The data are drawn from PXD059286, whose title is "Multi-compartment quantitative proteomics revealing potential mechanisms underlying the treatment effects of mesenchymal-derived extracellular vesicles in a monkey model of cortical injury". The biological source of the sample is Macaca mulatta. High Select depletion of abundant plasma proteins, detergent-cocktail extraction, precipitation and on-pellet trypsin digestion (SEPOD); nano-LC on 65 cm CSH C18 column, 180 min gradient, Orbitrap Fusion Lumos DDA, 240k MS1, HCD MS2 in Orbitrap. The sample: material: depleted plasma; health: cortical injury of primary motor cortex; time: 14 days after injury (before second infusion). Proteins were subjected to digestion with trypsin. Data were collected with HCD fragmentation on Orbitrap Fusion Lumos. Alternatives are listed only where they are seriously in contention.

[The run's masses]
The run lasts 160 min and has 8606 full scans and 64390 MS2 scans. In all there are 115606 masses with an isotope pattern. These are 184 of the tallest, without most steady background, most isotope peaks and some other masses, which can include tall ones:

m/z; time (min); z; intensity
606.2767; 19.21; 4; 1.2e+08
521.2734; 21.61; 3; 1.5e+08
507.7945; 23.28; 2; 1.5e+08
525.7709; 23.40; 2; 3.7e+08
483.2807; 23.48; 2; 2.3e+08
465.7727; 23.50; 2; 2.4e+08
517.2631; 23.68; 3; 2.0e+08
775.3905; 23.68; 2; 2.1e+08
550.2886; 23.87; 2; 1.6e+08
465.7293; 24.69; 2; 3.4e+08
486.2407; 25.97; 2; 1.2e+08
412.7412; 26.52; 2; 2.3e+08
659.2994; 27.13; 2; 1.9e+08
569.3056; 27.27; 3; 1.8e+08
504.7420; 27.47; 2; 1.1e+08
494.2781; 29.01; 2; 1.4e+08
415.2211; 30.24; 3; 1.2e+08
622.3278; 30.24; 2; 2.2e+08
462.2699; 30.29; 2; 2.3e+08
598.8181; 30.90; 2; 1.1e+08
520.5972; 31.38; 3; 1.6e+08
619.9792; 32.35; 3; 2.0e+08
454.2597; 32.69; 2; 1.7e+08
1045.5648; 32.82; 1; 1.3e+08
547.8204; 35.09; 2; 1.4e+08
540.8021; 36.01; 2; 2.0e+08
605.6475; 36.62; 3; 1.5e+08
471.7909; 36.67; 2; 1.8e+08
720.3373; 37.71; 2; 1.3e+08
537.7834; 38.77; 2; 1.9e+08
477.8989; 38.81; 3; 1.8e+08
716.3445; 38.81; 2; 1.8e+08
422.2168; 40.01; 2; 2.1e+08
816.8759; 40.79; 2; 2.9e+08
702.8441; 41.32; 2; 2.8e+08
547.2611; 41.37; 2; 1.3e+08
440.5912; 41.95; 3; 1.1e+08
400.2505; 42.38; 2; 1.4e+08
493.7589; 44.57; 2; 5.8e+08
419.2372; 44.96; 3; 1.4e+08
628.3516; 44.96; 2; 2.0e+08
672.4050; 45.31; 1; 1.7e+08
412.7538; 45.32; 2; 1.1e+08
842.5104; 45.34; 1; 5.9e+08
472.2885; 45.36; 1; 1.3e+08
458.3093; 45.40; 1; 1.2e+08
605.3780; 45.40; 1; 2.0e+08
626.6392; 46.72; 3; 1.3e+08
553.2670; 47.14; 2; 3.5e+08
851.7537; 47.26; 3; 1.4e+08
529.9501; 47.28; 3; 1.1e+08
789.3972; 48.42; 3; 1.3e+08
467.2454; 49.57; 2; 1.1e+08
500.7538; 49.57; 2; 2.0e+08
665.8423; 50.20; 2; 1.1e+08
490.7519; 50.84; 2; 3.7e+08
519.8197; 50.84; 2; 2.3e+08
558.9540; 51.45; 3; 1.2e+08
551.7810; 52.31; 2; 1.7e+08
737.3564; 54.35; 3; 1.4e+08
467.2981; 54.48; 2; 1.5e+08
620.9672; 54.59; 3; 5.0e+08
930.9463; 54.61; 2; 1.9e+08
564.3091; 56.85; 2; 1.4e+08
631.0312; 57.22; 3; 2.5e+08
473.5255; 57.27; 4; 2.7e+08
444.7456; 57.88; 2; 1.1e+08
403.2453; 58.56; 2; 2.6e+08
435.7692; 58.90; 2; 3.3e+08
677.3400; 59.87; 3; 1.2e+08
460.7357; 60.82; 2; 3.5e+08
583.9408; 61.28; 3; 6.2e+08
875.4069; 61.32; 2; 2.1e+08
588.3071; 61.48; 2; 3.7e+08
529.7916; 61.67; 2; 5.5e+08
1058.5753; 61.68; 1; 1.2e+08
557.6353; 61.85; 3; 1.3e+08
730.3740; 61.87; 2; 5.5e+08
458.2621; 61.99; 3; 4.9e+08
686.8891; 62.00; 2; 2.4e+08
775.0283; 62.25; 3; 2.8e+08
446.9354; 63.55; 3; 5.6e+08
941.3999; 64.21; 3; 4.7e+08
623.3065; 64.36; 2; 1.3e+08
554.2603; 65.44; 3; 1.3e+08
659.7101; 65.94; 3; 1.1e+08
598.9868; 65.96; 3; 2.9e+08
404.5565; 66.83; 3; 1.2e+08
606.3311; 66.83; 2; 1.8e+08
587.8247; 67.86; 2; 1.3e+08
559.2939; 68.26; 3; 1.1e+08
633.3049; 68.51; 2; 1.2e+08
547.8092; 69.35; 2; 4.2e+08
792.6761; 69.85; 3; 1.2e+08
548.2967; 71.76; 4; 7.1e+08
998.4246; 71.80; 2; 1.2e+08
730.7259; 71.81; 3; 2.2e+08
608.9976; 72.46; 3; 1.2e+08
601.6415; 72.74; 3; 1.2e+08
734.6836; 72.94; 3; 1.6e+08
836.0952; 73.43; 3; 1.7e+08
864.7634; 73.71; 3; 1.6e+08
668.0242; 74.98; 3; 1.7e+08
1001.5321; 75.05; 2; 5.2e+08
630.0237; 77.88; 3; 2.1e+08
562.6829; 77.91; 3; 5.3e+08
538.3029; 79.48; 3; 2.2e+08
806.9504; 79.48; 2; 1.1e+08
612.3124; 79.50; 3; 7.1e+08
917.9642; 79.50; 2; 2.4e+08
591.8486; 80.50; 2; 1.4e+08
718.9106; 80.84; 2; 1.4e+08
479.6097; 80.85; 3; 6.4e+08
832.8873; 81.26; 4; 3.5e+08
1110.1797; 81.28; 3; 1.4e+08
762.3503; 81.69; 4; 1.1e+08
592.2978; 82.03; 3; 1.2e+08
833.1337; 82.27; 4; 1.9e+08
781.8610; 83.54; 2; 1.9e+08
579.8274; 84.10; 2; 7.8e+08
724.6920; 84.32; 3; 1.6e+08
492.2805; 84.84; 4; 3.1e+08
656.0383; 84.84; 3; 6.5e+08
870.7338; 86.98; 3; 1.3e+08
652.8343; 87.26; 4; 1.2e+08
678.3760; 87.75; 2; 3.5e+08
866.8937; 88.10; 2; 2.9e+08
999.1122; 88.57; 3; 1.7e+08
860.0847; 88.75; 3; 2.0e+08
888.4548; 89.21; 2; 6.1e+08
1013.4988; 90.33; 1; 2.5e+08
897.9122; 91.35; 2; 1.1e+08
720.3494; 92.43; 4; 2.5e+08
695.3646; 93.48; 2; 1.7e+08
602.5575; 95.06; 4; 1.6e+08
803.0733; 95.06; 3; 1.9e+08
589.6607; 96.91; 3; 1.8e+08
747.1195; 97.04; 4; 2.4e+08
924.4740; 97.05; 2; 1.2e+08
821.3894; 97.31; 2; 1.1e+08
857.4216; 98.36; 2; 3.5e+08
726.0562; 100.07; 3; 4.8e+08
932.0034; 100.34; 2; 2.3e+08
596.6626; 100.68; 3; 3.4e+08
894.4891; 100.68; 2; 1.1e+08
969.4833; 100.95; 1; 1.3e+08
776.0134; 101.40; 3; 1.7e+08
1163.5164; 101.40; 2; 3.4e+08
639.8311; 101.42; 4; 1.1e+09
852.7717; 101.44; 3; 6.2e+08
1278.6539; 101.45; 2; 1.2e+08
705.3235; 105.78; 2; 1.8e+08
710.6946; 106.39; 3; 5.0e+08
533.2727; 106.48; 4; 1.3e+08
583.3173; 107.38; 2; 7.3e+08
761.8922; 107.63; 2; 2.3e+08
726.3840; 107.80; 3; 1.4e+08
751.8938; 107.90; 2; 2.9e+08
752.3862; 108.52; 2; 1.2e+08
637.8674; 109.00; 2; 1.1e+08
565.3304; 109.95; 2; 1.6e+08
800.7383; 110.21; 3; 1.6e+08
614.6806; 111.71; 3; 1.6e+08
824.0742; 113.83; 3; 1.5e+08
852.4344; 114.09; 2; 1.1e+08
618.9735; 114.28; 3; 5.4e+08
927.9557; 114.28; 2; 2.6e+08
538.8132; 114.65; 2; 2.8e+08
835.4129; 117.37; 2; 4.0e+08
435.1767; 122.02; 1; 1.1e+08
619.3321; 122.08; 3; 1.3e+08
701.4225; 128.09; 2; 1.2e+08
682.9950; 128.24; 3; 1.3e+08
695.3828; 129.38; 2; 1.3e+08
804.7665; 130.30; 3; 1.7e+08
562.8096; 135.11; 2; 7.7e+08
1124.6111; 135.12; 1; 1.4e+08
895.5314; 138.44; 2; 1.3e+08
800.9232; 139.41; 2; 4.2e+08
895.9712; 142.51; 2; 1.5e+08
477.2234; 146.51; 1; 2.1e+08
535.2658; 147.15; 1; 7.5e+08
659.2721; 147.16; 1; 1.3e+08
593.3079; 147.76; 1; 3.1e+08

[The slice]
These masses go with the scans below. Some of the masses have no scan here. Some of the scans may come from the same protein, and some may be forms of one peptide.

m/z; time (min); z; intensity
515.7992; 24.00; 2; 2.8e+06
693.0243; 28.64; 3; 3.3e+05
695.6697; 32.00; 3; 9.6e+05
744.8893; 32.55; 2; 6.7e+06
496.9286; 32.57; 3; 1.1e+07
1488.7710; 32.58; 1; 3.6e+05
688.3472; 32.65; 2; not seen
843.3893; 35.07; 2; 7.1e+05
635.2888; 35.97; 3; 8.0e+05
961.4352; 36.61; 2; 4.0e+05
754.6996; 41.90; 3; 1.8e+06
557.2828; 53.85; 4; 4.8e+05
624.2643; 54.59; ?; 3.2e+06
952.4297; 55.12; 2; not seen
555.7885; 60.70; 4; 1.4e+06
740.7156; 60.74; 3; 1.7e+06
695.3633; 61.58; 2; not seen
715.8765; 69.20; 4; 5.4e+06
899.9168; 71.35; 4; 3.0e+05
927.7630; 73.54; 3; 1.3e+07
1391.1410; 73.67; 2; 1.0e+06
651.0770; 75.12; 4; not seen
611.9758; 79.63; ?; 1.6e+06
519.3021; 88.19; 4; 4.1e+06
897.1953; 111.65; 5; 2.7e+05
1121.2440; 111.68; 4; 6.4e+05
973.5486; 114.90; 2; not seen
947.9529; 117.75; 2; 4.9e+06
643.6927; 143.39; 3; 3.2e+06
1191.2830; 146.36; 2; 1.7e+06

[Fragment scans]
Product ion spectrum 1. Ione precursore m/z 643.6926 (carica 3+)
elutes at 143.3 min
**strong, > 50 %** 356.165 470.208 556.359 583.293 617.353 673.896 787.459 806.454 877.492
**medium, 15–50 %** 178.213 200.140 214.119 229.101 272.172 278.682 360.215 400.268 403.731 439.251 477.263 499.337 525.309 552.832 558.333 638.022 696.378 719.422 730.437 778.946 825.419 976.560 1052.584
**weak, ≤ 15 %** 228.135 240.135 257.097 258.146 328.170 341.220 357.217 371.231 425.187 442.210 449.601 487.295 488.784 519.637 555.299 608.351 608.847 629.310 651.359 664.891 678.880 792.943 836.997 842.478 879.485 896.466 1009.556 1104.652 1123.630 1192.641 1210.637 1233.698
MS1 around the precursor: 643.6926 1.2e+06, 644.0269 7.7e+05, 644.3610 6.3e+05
Peak annotations:
200.140 internal NL-CO
214.119 internal VN
228.135 internal NL
229.101 a2
240.135 internal EK-H2O
257.097 b2
258.146 internal EK
272.172 y2
278.682 y5^2
328.170 a3
341.220 internal NLI
356.165 b3
357.217 internal EKV
360.215 y6^2
371.231 internal IEK
400.268 y3
403.731 y7^2
439.251 y8^2
442.210 a4
470.208 b4
477.263 b8^2
488.784 y9^2
499.337 y4
525.309 y14^3
552.832 y10^2
555.299 a5
556.359 y5
558.333 y15^3
583.293 b5
608.351 y11-H2O^2
608.847 y11-H2O^2 isotope
617.353 y11^2
638.022 parent-NH3^3
664.891 y12-H2O^2
673.896 y12^2
696.378 b6
719.422 y6
730.437 y13^2
778.946 y14-NH3^2
787.459 y14^2
806.454 y7
825.419 b7
836.997 y15^2
877.492 y8
976.560 y9
1052.584 b9
1104.652 y10
1123.630 b10
1192.641 b11-H2O
1233.698 y11
Possible identities:
1. C[Pyro-carbamidomethyl]LVNLIEKVASYGVKPR: fair, 75%

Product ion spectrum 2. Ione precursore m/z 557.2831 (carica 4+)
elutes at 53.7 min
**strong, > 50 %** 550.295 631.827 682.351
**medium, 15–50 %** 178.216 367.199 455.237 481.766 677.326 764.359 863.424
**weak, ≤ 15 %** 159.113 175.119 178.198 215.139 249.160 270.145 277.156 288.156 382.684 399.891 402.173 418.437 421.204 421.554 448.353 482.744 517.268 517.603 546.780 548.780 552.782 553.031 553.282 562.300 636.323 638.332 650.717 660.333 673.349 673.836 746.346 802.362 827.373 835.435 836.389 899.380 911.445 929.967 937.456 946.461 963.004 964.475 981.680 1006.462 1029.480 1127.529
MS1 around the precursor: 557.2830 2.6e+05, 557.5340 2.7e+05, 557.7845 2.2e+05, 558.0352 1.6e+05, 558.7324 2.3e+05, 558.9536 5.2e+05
Peak annotations:
175.119 y1
215.139 internal LT
270.145 internal SVT-H2O
288.156 internal SVT
367.199 y9^3
382.684 b6^2
421.554 y10^3
455.237 y11^3
481.766 y8^2
482.744 b8^2
517.268 y13^3
517.603 y13^3 isotope
550.295 y9^2
552.782 parent-H2O^4
553.031 parent-NH3^4
553.282 parent-NH3^4 isotope
562.300 b4
631.827 y10^2
636.323 y16^3
673.349 y11-H2O^2
673.836 y11-NH3^2
677.326 b5
682.351 y11^2
746.346 b6-H2O
764.359 b6
835.435 a7
863.424 b7
946.461 b8-H2O
964.475 b8
Possible identities:
1. YRLEDSVTYHC[Carbamidomethyl]SRGLTLR: firm, 99%

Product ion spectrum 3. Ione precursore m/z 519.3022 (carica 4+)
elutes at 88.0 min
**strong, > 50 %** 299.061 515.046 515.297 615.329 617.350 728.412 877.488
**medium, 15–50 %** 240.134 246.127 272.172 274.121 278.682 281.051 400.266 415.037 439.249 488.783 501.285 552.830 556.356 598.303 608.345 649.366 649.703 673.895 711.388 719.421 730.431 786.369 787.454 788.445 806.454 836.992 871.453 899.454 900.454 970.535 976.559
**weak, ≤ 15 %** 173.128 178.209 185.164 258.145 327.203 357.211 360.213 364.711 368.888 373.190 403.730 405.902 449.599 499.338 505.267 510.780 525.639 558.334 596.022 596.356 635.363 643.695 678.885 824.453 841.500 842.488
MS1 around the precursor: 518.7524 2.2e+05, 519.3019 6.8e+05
Peak annotations:
240.134 internal EK-H2O
246.127 internal C[Carbamidomethyl]L-CO
258.145 internal EK
272.172 y2
274.121 internal C[Carbamidomethyl]L
278.682 y5^2
327.203 internal LVN
357.211 internal EKV
360.213 y6^2
364.711 b6^2
368.888 y10^3
373.190 internal C[Carbamidomethyl]LV
400.266 y3
403.730 y7^2
439.249 y8^2
449.599 y12^3
488.783 y9^2
499.338 y4
501.285 b4
515.046 parent-NH3^4
515.297 parent-NH3^4 isotope
552.830 y10^2
556.356 y5
558.334 y15^3
596.022 y16^3
596.356 y16^3 isotope
598.303 b5-NH3
608.345 y11-H2O^2
615.329 b5
617.350 y11^2
649.366 y17^3
649.703 y17^3 isotope
673.895 y12^2
711.388 b6-NH3
719.421 y6
728.412 b6
730.431 y13^2
787.454 y14^2
806.454 y7
836.992 y15^2
841.500 b7
877.488 y8
970.535 b8
976.559 y9
Possible identities:
1. KC[Carbamidomethyl]LVNLIEKVASYGVKPR: firm, 99%

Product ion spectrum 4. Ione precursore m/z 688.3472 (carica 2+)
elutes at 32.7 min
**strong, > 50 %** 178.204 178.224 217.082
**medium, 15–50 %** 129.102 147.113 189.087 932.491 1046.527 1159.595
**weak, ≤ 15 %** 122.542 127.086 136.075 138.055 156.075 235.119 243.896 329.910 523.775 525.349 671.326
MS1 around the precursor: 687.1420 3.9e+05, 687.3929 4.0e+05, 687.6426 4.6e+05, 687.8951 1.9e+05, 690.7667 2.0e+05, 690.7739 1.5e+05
Peak annotations:
129.102 y1-H2O
136.075 immonium Y
147.113 y1
189.087 a2
217.082 b2
523.775 y8^2
525.349 y4
932.491 y7
1046.527 y8
1159.595 y9
Possible identities:
1. SEINYEDHKLK: firm, 99%

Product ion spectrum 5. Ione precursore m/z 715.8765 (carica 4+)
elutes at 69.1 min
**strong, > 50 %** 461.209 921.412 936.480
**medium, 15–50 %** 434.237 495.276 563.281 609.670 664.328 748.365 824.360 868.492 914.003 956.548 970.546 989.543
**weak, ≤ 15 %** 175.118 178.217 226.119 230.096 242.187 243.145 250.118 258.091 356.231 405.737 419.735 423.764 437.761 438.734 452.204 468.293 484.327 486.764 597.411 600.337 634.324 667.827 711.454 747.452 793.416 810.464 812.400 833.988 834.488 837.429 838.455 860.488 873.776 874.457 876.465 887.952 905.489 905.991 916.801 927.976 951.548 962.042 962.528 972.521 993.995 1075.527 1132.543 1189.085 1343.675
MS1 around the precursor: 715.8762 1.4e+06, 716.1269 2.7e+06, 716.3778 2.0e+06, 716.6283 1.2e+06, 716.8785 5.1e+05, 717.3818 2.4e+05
Peak annotations:
175.118 y1
230.096 internal PC[Carbamidomethyl]-CO
242.187 b2
243.145 internal KN
258.091 internal PC[Carbamidomethyl]
356.231 b3
434.237 y4
437.761 b7^2
452.204 y8-H2O^2
461.209 y8^2
468.293 internal PTIR
484.327 b4
486.764 b8-NH3^2
495.276 b8^2
563.281 y5
597.411 b5
609.670 b15^3
664.328 y6
711.454 b6
824.360 y7
833.988 b14^2
834.488 b14^2 isotope
837.429 y14^2
873.776 y22^3
887.952 y15^2
905.489 b15-NH3^2
905.991 b15-NH3^2 isotope
914.003 b15^2
921.412 y8
936.480 y16^2
962.042 b16-NH3^2
970.546 b16^2
972.521 b8-NH3
989.543 b8
993.995 y17^2
1075.527 y18^2
1132.543 y19^2
1189.085 y20^2
Possible identities:
1. LKNKLNYDPTIRPIC[Carbamidomethyl]LPC[Carbamidomethyl]TEGTTR: firm, 99%

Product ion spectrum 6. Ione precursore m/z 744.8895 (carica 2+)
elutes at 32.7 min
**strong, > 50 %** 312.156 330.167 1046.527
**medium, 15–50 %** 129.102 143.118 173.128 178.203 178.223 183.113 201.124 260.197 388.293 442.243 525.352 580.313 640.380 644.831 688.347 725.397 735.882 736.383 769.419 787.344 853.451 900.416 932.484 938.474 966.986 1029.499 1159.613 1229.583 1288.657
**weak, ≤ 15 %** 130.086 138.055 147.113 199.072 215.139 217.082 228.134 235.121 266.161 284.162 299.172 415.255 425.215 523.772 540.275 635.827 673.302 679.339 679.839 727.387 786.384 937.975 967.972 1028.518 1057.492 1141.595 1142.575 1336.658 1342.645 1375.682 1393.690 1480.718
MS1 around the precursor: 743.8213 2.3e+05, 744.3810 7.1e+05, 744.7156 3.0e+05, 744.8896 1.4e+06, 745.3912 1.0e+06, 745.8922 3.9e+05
Compared with scan 4, the neutral mass is about 113.08 Da heavier. Recurring here: scan 4's y1, y4, y7, y8, y8^2 and y9. Shifted by that mass: scan 4's b2 to 330.167 (b3 here).
Peak annotations:
129.102 y1-H2O
130.086 y1-NH3
147.113 y1
173.128 a2
183.113 b2-H2O
199.072 internal SE-H2O
201.124 b2
217.082 internal SE
228.134 internal IN
260.197 y2
266.161 internal HK
312.156 b3-H2O
330.167 b3
388.293 y3
523.772 y8^2
525.352 y4
580.313 y9^2
635.827 y10-H2O^2
640.380 y5
644.831 y10^2
679.339 y11-H2O^2
679.839 y11-NH3^2
688.347 y11^2
735.882 parent-H2O^2
736.383 parent-NH3^2
769.419 y6
932.484 y7
1028.518 y8-H2O
1029.499 y8-NH3
1046.527 y8
1141.595 y9-H2O
1159.613 y9
1229.583 b10
1288.657 y10
1375.682 y11
Possible identities:
1. LSEINYEDHKLK: firm, 99%

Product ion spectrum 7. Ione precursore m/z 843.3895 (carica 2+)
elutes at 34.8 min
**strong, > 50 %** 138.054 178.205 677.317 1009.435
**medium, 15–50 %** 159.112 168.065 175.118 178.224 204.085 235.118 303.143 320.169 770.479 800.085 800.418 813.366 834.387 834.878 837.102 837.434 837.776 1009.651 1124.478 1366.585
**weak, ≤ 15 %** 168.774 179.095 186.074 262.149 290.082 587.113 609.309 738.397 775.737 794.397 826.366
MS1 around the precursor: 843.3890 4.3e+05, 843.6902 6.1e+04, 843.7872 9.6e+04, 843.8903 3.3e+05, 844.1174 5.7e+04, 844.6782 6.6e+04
Peak annotations:
175.118 y1
262.149 y2
303.143 b2-NH3
320.169 b2
677.317 b5
834.387 parent-H2O^2
834.878 parent-NH3^2
1009.435 y8
1124.478 y9
1366.585 y11
Possible identities:
1. YRLEDSVTYHC[Carbamidomethyl]SR: good, 90%

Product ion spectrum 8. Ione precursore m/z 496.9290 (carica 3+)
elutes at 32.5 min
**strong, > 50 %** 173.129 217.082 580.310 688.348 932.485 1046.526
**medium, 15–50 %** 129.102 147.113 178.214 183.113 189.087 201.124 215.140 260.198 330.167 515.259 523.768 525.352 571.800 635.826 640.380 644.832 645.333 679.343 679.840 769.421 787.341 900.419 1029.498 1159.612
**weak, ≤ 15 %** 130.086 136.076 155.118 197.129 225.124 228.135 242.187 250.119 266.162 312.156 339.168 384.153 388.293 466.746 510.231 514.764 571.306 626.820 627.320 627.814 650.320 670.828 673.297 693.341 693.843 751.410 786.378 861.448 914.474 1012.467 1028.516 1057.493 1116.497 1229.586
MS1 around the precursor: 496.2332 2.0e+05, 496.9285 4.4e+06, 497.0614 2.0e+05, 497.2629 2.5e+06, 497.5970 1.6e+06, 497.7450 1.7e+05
Same neutral mass as scan 6, in a different charge state and at about the same time. The peaks in common include that scan's y6, y7, y8, y8^2, y9, y9^2, y10^2 and y11^2.
Peak annotations:
129.102 y1-H2O
130.086 y1-NH3
136.076 immonium Y
147.113 y1
173.129 a2
183.113 b2-H2O
189.087 internal SE-CO
201.124 b2
217.082 internal SE
228.135 internal IN
242.187 y2-H2O
260.198 y2
266.162 internal HK
312.156 b3-H2O
330.167 b3
388.293 y3
466.746 y7^2
510.231 internal EDHK
514.764 y8-H2O^2
515.259 y8-NH3^2
523.768 y8^2
525.352 y4
571.306 y9-H2O^2
571.800 y9-NH3^2
580.310 y9^2
635.826 y10-H2O^2
640.380 y5
644.832 y10^2
645.333 y10^2 isotope
679.343 y11-H2O^2
679.840 y11-NH3^2
688.348 y11^2
751.410 y6-H2O
769.421 y6
914.474 y7-H2O
932.485 y7
1028.516 y8-H2O
1029.498 y8-NH3
1046.526 y8
1159.612 y9
1229.586 b10
Possible identities:
1. LSEINYEDHKLK: firm, 99%

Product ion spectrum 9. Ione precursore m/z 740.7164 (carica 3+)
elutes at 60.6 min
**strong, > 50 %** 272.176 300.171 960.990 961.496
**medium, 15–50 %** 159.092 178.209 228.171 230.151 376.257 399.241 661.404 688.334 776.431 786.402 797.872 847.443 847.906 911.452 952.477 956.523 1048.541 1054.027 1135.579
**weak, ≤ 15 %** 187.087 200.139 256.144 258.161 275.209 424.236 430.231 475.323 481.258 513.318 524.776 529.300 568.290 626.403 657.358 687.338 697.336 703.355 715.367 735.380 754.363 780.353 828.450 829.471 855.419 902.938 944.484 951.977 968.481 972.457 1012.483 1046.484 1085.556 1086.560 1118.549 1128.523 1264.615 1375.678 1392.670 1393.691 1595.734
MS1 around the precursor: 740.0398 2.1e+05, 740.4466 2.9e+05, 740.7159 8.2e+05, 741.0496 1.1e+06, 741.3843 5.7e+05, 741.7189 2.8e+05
Peak annotations:
159.092 immonium W
228.171 internal VK
230.151 internal TK
272.176 a2
275.209 y2
300.171 b2
376.257 y3
399.241 b3
424.236 y7^2
430.231 internal KVSD
475.323 y4
481.258 y8^2
513.318 internal WVKV
524.776 y9^2
568.290 y10^2
626.403 b5
661.404 y5
687.338 b12^2
688.334 y12-NH3^2
754.363 y13^2
776.431 y6
797.872 y14^2
828.450 b7
902.938 y16-NH3^2
911.452 y16^2
944.484 y8-NH3
951.977 y17-H2O^2
952.477 y17-NH3^2
956.523 b8
960.990 y17^2
961.496 y8
1048.541 y9
1054.027 y18^2
1085.556 b9
1086.560 b9 isotope
1118.549 y10-NH3
1135.579 y10
1264.615 y11
1392.670 y12
Possible identities:
1. IWVKVSDQESSNADWVTKK: firm, 99%

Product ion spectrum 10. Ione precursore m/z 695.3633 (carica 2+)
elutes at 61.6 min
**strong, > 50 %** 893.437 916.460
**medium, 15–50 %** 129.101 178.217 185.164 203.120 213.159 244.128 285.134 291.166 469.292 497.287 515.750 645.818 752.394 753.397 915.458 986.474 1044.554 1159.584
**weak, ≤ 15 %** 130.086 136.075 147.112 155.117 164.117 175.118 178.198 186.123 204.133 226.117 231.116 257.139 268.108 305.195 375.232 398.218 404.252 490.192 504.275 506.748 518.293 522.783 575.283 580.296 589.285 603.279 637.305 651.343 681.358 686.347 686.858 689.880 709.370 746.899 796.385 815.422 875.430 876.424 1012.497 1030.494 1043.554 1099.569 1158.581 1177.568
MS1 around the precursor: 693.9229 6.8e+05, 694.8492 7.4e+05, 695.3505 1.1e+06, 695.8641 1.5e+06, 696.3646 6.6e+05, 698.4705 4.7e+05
Peak annotations:
129.101 y1-H2O
130.086 y1-NH3
136.075 immonium Y
147.112 y1
185.164 a2
186.123 y2-H2O
204.133 y2
213.159 b2
257.139 internal FH-CO
285.134 internal FH
291.166 y3
398.218 internal LFH
404.252 y4
469.292 a4
490.192 internal PDYN
497.287 b4
506.748 y9-H2O^2
515.750 y9^2
518.293 y5
589.285 y10^2
603.279 internal PDYNI
637.305 y11-NH3^2
645.818 y11^2
681.358 y6
686.347 parent-H2O^2
686.858 parent-NH3^2
709.370 b6
796.385 y7
875.430 y8-H2O
893.437 y8
986.474 b8
1012.497 y9-H2O
1030.494 y9
1099.569 b9
1177.568 y10
Possible identities:
1. VLFHPDYNISGK: firm, 99%
Looks chimeric with: VMDKYTFELSR, charge 2, m/z 694.85; its peaks: y1 175.118, b2 231.116, y3 375.232, y4 504.275, y5 651.343, y6 752.394, y7 915.458, y8 1043.554, y9 1158.581

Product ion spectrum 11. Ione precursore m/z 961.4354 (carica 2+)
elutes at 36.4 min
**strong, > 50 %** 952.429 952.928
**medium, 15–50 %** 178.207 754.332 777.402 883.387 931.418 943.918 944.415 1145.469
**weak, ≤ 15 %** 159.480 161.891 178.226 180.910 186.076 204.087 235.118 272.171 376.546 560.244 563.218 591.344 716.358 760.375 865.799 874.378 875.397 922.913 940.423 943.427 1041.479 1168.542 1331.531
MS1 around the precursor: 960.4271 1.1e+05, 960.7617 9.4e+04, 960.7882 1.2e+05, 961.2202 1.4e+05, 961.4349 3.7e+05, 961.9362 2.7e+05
Peak annotations:
272.171 y2
591.344 y4
754.332 b6
760.375 y6-NH3
777.402 y6
874.378 b14^2
875.397 y7-NH3
883.387 b7-H2O
952.429 parent-H2O^2
952.928 parent-NH3^2
1145.469 b9
1168.542 y9
1331.531 b11
Possible identities:
1. C[Carbamidomethyl]PRPQDFEN[Deamidated]GEYRPR: good, 85%

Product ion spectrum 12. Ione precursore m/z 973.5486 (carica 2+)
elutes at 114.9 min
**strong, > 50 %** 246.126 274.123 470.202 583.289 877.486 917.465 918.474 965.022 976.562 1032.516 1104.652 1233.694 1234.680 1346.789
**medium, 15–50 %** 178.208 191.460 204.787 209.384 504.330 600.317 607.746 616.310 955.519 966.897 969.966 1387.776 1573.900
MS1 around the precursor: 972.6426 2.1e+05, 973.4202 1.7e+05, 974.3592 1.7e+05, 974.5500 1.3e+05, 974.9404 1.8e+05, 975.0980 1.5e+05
Against scan 3, this peptide measures about 128.10 Da lighter. Shared peaks include that scan's y8 and y9. Shifted by that mass: that scan's b6 to 600.317 (b5 here).
Peak annotations:
246.126 a2
274.123 b2
470.202 b4-NH3
583.289 b5-NH3
600.317 b5
877.486 y8
965.022 parent-NH3^2
976.562 y9
1104.652 y10
1233.694 y11
1346.789 y12
1573.900 y14
Possible identities:
1. C[Carbamidomethyl]LVNLIEKVASYGVKPR: good, 90%

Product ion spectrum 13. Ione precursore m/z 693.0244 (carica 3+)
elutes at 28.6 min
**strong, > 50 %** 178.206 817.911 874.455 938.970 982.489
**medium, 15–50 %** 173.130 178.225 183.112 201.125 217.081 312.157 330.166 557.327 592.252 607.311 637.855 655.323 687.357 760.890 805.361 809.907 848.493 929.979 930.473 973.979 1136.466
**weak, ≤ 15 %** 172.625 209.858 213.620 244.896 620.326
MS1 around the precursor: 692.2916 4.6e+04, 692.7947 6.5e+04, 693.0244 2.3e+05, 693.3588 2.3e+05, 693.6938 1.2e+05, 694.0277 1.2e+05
Relative to scan 8, this peptide measures about 588.29 Da heavier. The peaks in common include that scan's b2 and b3. Shifted by that mass, divided by the ion's charge: scan 8's y2 to 848.493 (y8 here), y7^2 to 760.890 (y13^2 here), y8^2 to 817.911 (y14^2 here), y9^2 to 874.455 (y15^2 here), y10^2 to 938.970 (y16^2 here).
Peak annotations:
173.130 a2
183.112 b2-H2O
201.125 b2
217.081 internal SE
312.157 b3-H2O
330.166 b3
557.327 y10^2
607.311 y6
687.357 parent-NH3^3
760.890 y13^2
817.911 y14^2
848.493 y8
874.455 y15^2
929.979 y16-H2O^2
930.473 y16-NH3^2
938.970 y16^2
973.979 y17-NH3^2
982.489 y17^2
Possible identities:
1. LSEINYEDHKLKSGTNTK: good, 90%

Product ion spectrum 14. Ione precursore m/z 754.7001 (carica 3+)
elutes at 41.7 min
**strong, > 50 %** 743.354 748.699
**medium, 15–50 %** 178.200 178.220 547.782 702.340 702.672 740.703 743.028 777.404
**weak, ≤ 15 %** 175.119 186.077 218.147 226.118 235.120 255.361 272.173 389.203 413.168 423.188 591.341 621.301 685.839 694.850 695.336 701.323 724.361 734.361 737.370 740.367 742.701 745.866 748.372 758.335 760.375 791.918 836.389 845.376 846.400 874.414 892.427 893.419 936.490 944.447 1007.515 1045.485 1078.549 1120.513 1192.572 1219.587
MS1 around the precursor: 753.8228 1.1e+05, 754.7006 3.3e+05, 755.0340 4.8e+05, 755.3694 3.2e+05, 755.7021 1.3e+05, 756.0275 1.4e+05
Compared with scan 11, the neutral mass is about 340.22 Da heavier. Shared peaks include that scan's y2, y4 and y6.
Peak annotations:
175.119 y1
226.118 internal PQ
272.173 y2
389.203 y6^2
547.782 b9^2
591.341 y4
685.839 b11^2
743.354 b12^2
748.699 parent-H2O^3
760.375 y6-NH3
777.404 y6
836.389 b14^2
874.414 y7-H2O
892.427 y7
Possible identities:
1. AIRC[Carbamidomethyl]PRPQDFEN[Deamidated]GEYRPR: good, 90%

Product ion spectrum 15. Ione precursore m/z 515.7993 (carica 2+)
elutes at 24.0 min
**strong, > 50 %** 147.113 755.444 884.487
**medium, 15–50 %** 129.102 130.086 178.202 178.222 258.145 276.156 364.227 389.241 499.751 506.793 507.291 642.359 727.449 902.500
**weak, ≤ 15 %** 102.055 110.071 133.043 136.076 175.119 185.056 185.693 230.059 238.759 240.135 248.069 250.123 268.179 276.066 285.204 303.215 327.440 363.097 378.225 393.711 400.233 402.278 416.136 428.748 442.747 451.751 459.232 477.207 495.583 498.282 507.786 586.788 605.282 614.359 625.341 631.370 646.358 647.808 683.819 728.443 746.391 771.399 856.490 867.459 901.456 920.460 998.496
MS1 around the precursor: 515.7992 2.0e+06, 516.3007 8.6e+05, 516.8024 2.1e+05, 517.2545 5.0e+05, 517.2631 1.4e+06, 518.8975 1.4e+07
Peak annotations:
102.055 immonium E
129.102 y1-H2O
130.086 y1-NH3
147.113 y1
258.145 y2-H2O
268.179 b2-NH3
276.156 y2
285.204 b2
378.225 b6^2
389.241 y3
400.233 b3
442.747 b7^2
451.751 y7^2
506.793 parent-H2O^2
507.291 parent-NH3^2
631.370 y5
642.359 b5
727.449 a6
746.391 y6
755.444 b6
856.490 a7
867.459 b7-NH3
884.487 b7
902.500 y7
Possible identities:
1. KRDLEIEK: firm, 99%

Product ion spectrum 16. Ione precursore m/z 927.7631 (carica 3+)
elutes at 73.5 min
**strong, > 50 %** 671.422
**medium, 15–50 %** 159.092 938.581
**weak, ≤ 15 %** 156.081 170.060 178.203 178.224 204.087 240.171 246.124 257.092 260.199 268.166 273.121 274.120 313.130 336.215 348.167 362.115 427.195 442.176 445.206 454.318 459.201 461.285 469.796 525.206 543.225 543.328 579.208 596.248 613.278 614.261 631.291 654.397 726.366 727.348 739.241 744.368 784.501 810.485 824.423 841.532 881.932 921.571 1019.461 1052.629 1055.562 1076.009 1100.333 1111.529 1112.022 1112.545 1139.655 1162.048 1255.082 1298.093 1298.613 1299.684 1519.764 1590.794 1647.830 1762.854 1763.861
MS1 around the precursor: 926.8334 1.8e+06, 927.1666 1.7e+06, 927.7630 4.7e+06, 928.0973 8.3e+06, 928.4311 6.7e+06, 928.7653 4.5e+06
Peak annotations:
159.092 immonium W
246.124 a2
268.166 internal PGI
273.121 internal SGQ
274.120 b2
313.130 b3-H2O
336.215 y6^2
362.115 internal C[Carbamidomethyl]SN
442.176 b4-NH3
459.201 b4
461.285 y4
469.796 y9^2
543.225 b5-NH3
613.278 b6-H2O
614.261 b6-NH3
631.291 b6
654.397 y6-NH3
671.422 y6
726.366 b7-H2O
727.348 b7-NH3
744.368 b7
784.501 y7
824.423 y16^2
841.532 y8
881.932 y17^2
938.581 y9
1019.461 y19^2
1052.629 y10
1076.009 y20^2
1111.529 y21^2
1112.022 y21^2 isotope
1139.655 y11
1162.048 y22^2
1298.093 y25^2
1299.684 y12
1519.764 y14
1590.794 y15
1647.830 y16
1762.854 y17
1763.861 y17 isotope
Possible identities:
1. WSGQTAIC[Carbamidomethyl]DN[Deamidated]GAGYC[Carbamidomethyl]SNPGIPIGTRK: firm, 99%

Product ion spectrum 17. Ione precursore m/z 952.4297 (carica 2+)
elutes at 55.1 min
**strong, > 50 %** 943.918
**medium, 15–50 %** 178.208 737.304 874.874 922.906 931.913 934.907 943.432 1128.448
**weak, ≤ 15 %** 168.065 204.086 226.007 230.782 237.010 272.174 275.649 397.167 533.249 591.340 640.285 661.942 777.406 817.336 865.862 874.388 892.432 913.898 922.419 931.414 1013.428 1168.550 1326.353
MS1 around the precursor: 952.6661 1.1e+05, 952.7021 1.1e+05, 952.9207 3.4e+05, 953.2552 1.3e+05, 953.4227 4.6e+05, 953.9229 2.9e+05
Peak annotations:
272.174 y2
397.167 b3
591.340 y4
737.304 b6
777.406 y6
943.432 parent-H2O^2
943.918 parent-NH3^2
1013.428 b8
Possible identities:
1. C[Pyro-carbamidomethyl]PRPQDFENGEYRPR: tentative, 40%

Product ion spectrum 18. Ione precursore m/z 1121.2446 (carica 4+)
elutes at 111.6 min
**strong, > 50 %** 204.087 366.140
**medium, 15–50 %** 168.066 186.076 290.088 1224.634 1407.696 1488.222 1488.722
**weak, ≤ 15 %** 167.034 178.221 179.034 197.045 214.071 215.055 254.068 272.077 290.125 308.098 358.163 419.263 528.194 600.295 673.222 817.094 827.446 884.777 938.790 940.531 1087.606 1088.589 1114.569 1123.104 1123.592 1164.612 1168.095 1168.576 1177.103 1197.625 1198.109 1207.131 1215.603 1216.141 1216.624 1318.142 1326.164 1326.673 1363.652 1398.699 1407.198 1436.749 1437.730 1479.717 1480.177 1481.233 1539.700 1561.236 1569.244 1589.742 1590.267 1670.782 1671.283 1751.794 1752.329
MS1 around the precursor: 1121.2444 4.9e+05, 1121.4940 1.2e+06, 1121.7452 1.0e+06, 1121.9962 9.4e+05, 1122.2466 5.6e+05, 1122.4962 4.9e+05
Peak annotations:
168.066 HexNAc-2H2O
186.076 HexNAc-H2O
204.087 HexNAc
290.088 NeuGc-H2O
308.098 NeuGc
358.163 b3
366.140 HexHexNAc
419.263 y4
528.194 Hex2HexNAc
600.295 b5
827.446 b7
940.531 b8
1087.606 b9
1123.104 Y0^2
1224.634 Y1^2
1407.198 Y3^2
1407.696 Y3^2 isotope
1436.749 b12
1488.222 Y4^2
1488.722 Y4^2 isotope
Possible identities:
1. DLEIEKVLFHPDYN[Glycan:HexNAc4Hex5NeuGc2]ISGKK: good, 90%

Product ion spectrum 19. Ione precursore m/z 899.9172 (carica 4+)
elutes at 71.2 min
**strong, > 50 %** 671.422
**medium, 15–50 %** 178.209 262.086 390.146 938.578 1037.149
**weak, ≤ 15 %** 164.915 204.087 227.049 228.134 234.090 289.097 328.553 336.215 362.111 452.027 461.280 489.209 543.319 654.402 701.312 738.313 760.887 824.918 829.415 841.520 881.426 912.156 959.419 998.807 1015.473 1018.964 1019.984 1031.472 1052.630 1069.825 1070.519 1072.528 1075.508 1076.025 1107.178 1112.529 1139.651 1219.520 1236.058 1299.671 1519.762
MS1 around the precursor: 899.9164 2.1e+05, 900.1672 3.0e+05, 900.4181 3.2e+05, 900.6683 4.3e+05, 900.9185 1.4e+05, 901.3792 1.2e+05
Peak annotations:
228.134 internal QV
234.090 a2
262.086 b2
289.097 internal C[Carbamidomethyl]Q
336.215 y6^2
362.111 internal C[Carbamidomethyl]SN
390.146 b3
461.280 y4
489.209 b4
654.402 y6-NH3
671.422 y6
841.520 y8
881.426 y17^2
938.578 y9
1018.964 y19^2
1052.630 y10
1069.825 y30^3
1075.508 y20^2
1112.529 y31^3
1139.651 y11
1299.671 y12
1519.762 y14
Possible identities:
1. TC[Carbamidomethyl]QVN[Deamidated]GRWSGQTAIC[Carbamidomethyl]DNGAGYC[Carbamidomethyl]SNPGIPIGTRK: speculative, 35%

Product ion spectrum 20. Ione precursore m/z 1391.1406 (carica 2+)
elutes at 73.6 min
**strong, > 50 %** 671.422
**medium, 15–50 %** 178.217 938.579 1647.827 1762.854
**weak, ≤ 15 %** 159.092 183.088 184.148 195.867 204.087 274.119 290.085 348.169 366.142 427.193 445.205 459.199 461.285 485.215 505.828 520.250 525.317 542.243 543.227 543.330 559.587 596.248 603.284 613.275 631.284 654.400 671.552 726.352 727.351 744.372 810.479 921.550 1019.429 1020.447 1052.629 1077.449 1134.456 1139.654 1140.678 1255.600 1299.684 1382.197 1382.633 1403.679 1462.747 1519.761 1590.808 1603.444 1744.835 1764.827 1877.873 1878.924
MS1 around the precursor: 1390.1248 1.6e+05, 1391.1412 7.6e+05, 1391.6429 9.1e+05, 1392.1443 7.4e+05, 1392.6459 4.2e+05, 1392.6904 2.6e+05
Same neutral mass as scan 16, in a different charge state and at about the same time. The peaks in common include scan 16's y9, y10, y11, y12, y14, y15, y16 and y17.
Peak annotations:
159.092 immonium W
274.119 b2
459.199 b4
461.285 y4
525.317 internal PIGTR
613.275 b6-H2O
631.284 b6
654.400 y6-NH3
671.422 y6
726.352 b7-H2O
744.372 b7
921.550 y9-NH3
938.579 y9
1019.429 b9
1052.629 y10
1134.456 b10
1139.654 y11
1299.684 y12
1382.633 parent-NH3^2
1462.747 y13
1519.761 y14
1590.808 y15
1647.827 y16
1744.835 y17-H2O
1762.854 y17
1877.873 y18
Possible identities:
1. WSGQTAIC[Carbamidomethyl]DN[Deamidated]GAGYC[Carbamidomethyl]SNPGIPIGTRK: firm, 99%

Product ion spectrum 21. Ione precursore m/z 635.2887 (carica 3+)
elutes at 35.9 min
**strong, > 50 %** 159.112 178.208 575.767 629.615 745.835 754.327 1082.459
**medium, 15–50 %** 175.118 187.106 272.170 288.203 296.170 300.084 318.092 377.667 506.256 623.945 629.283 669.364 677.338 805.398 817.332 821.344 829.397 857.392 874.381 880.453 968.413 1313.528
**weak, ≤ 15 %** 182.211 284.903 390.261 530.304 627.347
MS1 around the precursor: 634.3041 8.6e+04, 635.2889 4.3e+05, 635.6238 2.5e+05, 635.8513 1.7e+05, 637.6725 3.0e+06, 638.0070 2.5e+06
Peak annotations:
175.118 y1
272.170 y2
296.170 y4^2
377.667 b6^2
575.767 y9^2
629.283 parent-H2O^3
629.615 parent-NH3^3
745.835 y12^2
754.327 b6
857.392 y7-NH3
1313.528 b11
Possible identities:
1. C[Carbamidomethyl]PRPQDFEN[Ammonia-loss]GEYRPR: tentative, 40%

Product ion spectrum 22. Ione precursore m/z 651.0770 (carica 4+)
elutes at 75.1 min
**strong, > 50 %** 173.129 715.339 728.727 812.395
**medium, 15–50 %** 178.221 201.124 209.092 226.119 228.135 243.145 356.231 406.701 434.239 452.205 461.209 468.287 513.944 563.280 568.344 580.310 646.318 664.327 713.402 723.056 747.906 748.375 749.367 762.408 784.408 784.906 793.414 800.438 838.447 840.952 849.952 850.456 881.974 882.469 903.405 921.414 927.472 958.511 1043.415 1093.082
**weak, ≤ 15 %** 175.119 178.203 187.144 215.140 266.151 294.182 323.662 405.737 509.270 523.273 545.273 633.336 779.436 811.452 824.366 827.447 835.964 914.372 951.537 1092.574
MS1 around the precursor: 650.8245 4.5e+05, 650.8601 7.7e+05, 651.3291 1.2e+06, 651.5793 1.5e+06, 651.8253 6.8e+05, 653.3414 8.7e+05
Peak annotations: nothing assigned
Possible identities: no peptide assigned

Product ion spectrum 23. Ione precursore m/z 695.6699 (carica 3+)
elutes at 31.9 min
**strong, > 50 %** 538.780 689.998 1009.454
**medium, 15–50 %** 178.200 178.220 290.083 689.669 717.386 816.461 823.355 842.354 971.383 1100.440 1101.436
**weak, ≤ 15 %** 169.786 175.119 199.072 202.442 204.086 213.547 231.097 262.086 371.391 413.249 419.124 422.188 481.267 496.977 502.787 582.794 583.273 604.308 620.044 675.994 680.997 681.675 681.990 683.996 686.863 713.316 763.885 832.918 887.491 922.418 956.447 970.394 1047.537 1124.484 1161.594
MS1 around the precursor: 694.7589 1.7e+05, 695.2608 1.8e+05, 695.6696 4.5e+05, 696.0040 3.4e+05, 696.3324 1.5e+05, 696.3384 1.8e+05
Compared with scan 7, this peptide measures about 399.22 Da heavier. Recurring here: scan 7's y1, y8 and y9.
Peak annotations:
175.119 y1
422.188 y3
481.267 b8^2
538.780 b9^2
689.669 parent-H2O^3
689.998 parent-NH3^3
763.885 b13^2
823.355 y6
922.418 y7
956.447 y15-NH3^2
1009.454 y8
1124.484 y9
Possible identities:
1. VGSRYRLEDSVTYHC[Carbamidomethyl]SR: good, 90%

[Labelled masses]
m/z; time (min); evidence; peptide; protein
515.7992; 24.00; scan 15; KRDLEIEK; Complement C2 (F6YJW2)
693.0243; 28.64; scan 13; LSEINYEDHKLKSGTNTK; Complement C2 (F6YJW2)
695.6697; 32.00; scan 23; VGSRYRLEDSVTYHC[Carbamidomethyl]SR; Complement C2 (F6YJW2)
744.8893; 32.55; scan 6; LSEINYEDHKLK; Complement C2 (F6YJW2)
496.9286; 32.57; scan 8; LSEINYEDHKLK; Complement C2 (F6YJW2)
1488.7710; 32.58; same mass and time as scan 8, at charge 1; LSEINYEDHKLK; Complement C2 (F6YJW2)
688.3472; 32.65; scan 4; SEINYEDHKLK; Complement C2 (F6YJW2)
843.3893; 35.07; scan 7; YRLEDSVTYHC[Carbamidomethyl]SR; Complement C2 (F6YJW2)
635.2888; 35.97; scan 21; C[Carbamidomethyl]PRPQDFEN[Ammonia-loss]GEYRPR (only a guess); Complement C2 (F6YJW2), if the peptide is right
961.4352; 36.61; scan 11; C[Carbamidomethyl]PRPQDFEN[Deamidated]GEYRPR; Complement C2 (F6YJW2)
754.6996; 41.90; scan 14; AIRC[Carbamidomethyl]PRPQDFEN[Deamidated]GEYRPR; Complement C2 (F6YJW2)
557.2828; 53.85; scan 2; YRLEDSVTYHC[Carbamidomethyl]SRGLTLR; Complement C2 (F6YJW2)
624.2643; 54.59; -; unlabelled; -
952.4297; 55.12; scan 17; C[Pyro-carbamidomethyl]PRPQDFENGEYRPR (only a guess); Complement C2 (F6YJW2), if the peptide is right
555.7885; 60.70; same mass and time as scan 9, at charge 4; IWVKVSDQESSNADWVTKK; Complement C2 (F6YJW2)
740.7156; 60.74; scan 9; IWVKVSDQESSNADWVTKK; Complement C2 (F6YJW2)
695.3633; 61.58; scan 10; VLFHPDYNISGK; Complement C2 (F6YJW2)
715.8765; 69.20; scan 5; LKNKLNYDPTIRPIC[Carbamidomethyl]LPC[Carbamidomethyl]TEGTTR; Complement C2 (F6YJW2)
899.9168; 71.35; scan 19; TC[Carbamidomethyl]QVN[Deamidated]GRWSGQTAIC[Carbamidomethyl]DNGAGYC[Carbamidomethyl]SNPGIPIGTRK (only a guess); Complement C2 (F6YJW2), if the peptide is right
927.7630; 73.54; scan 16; WSGQTAIC[Carbamidomethyl]DN[Deamidated]GAGYC[Carbamidomethyl]SNPGIPIGTRK; Complement C2 (F6YJW2)
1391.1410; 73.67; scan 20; WSGQTAIC[Carbamidomethyl]DN[Deamidated]GAGYC[Carbamidomethyl]SNPGIPIGTRK; Complement C2 (F6YJW2)
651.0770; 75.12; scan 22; unlabelled; -
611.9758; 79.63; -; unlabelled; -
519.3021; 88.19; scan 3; KC[Carbamidomethyl]LVNLIEKVASYGVKPR; Complement C2 (F6YJW2)
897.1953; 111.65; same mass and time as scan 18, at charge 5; DLEIEKVLFHPDYN[Glycan:HexNAc4Hex5NeuGc2]ISGKK; Complement C2 (F6YJW2)
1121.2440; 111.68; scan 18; DLEIEKVLFHPDYN[Glycan:HexNAc4Hex5NeuGc2]ISGKK; Complement C2 (F6YJW2)
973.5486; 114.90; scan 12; C[Carbamidomethyl]LVNLIEKVASYGVKPR; Complement C2 (F6YJW2)
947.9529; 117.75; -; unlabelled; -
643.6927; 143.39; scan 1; C[Pyro-carbamidomethyl]LVNLIEKVASYGVKPR (uncertain); Complement C2 (F6YJW2), if the peptide is right
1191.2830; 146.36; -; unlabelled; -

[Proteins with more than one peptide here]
- Scans 2, 3, 4, 5, 6, 7, 8, 9, 10, 11, 12, 13, 14, 15, 16, 18, 20 and 23: 16 peptides of Complement C2 (C2, F6YJW2). These scans cover residues 602-619, 653-700, 793-810, 822-858, 1046-1066 and 1083-1106 of its 1265 residues. Scans 1, 17, 19 and 21 may belong here too.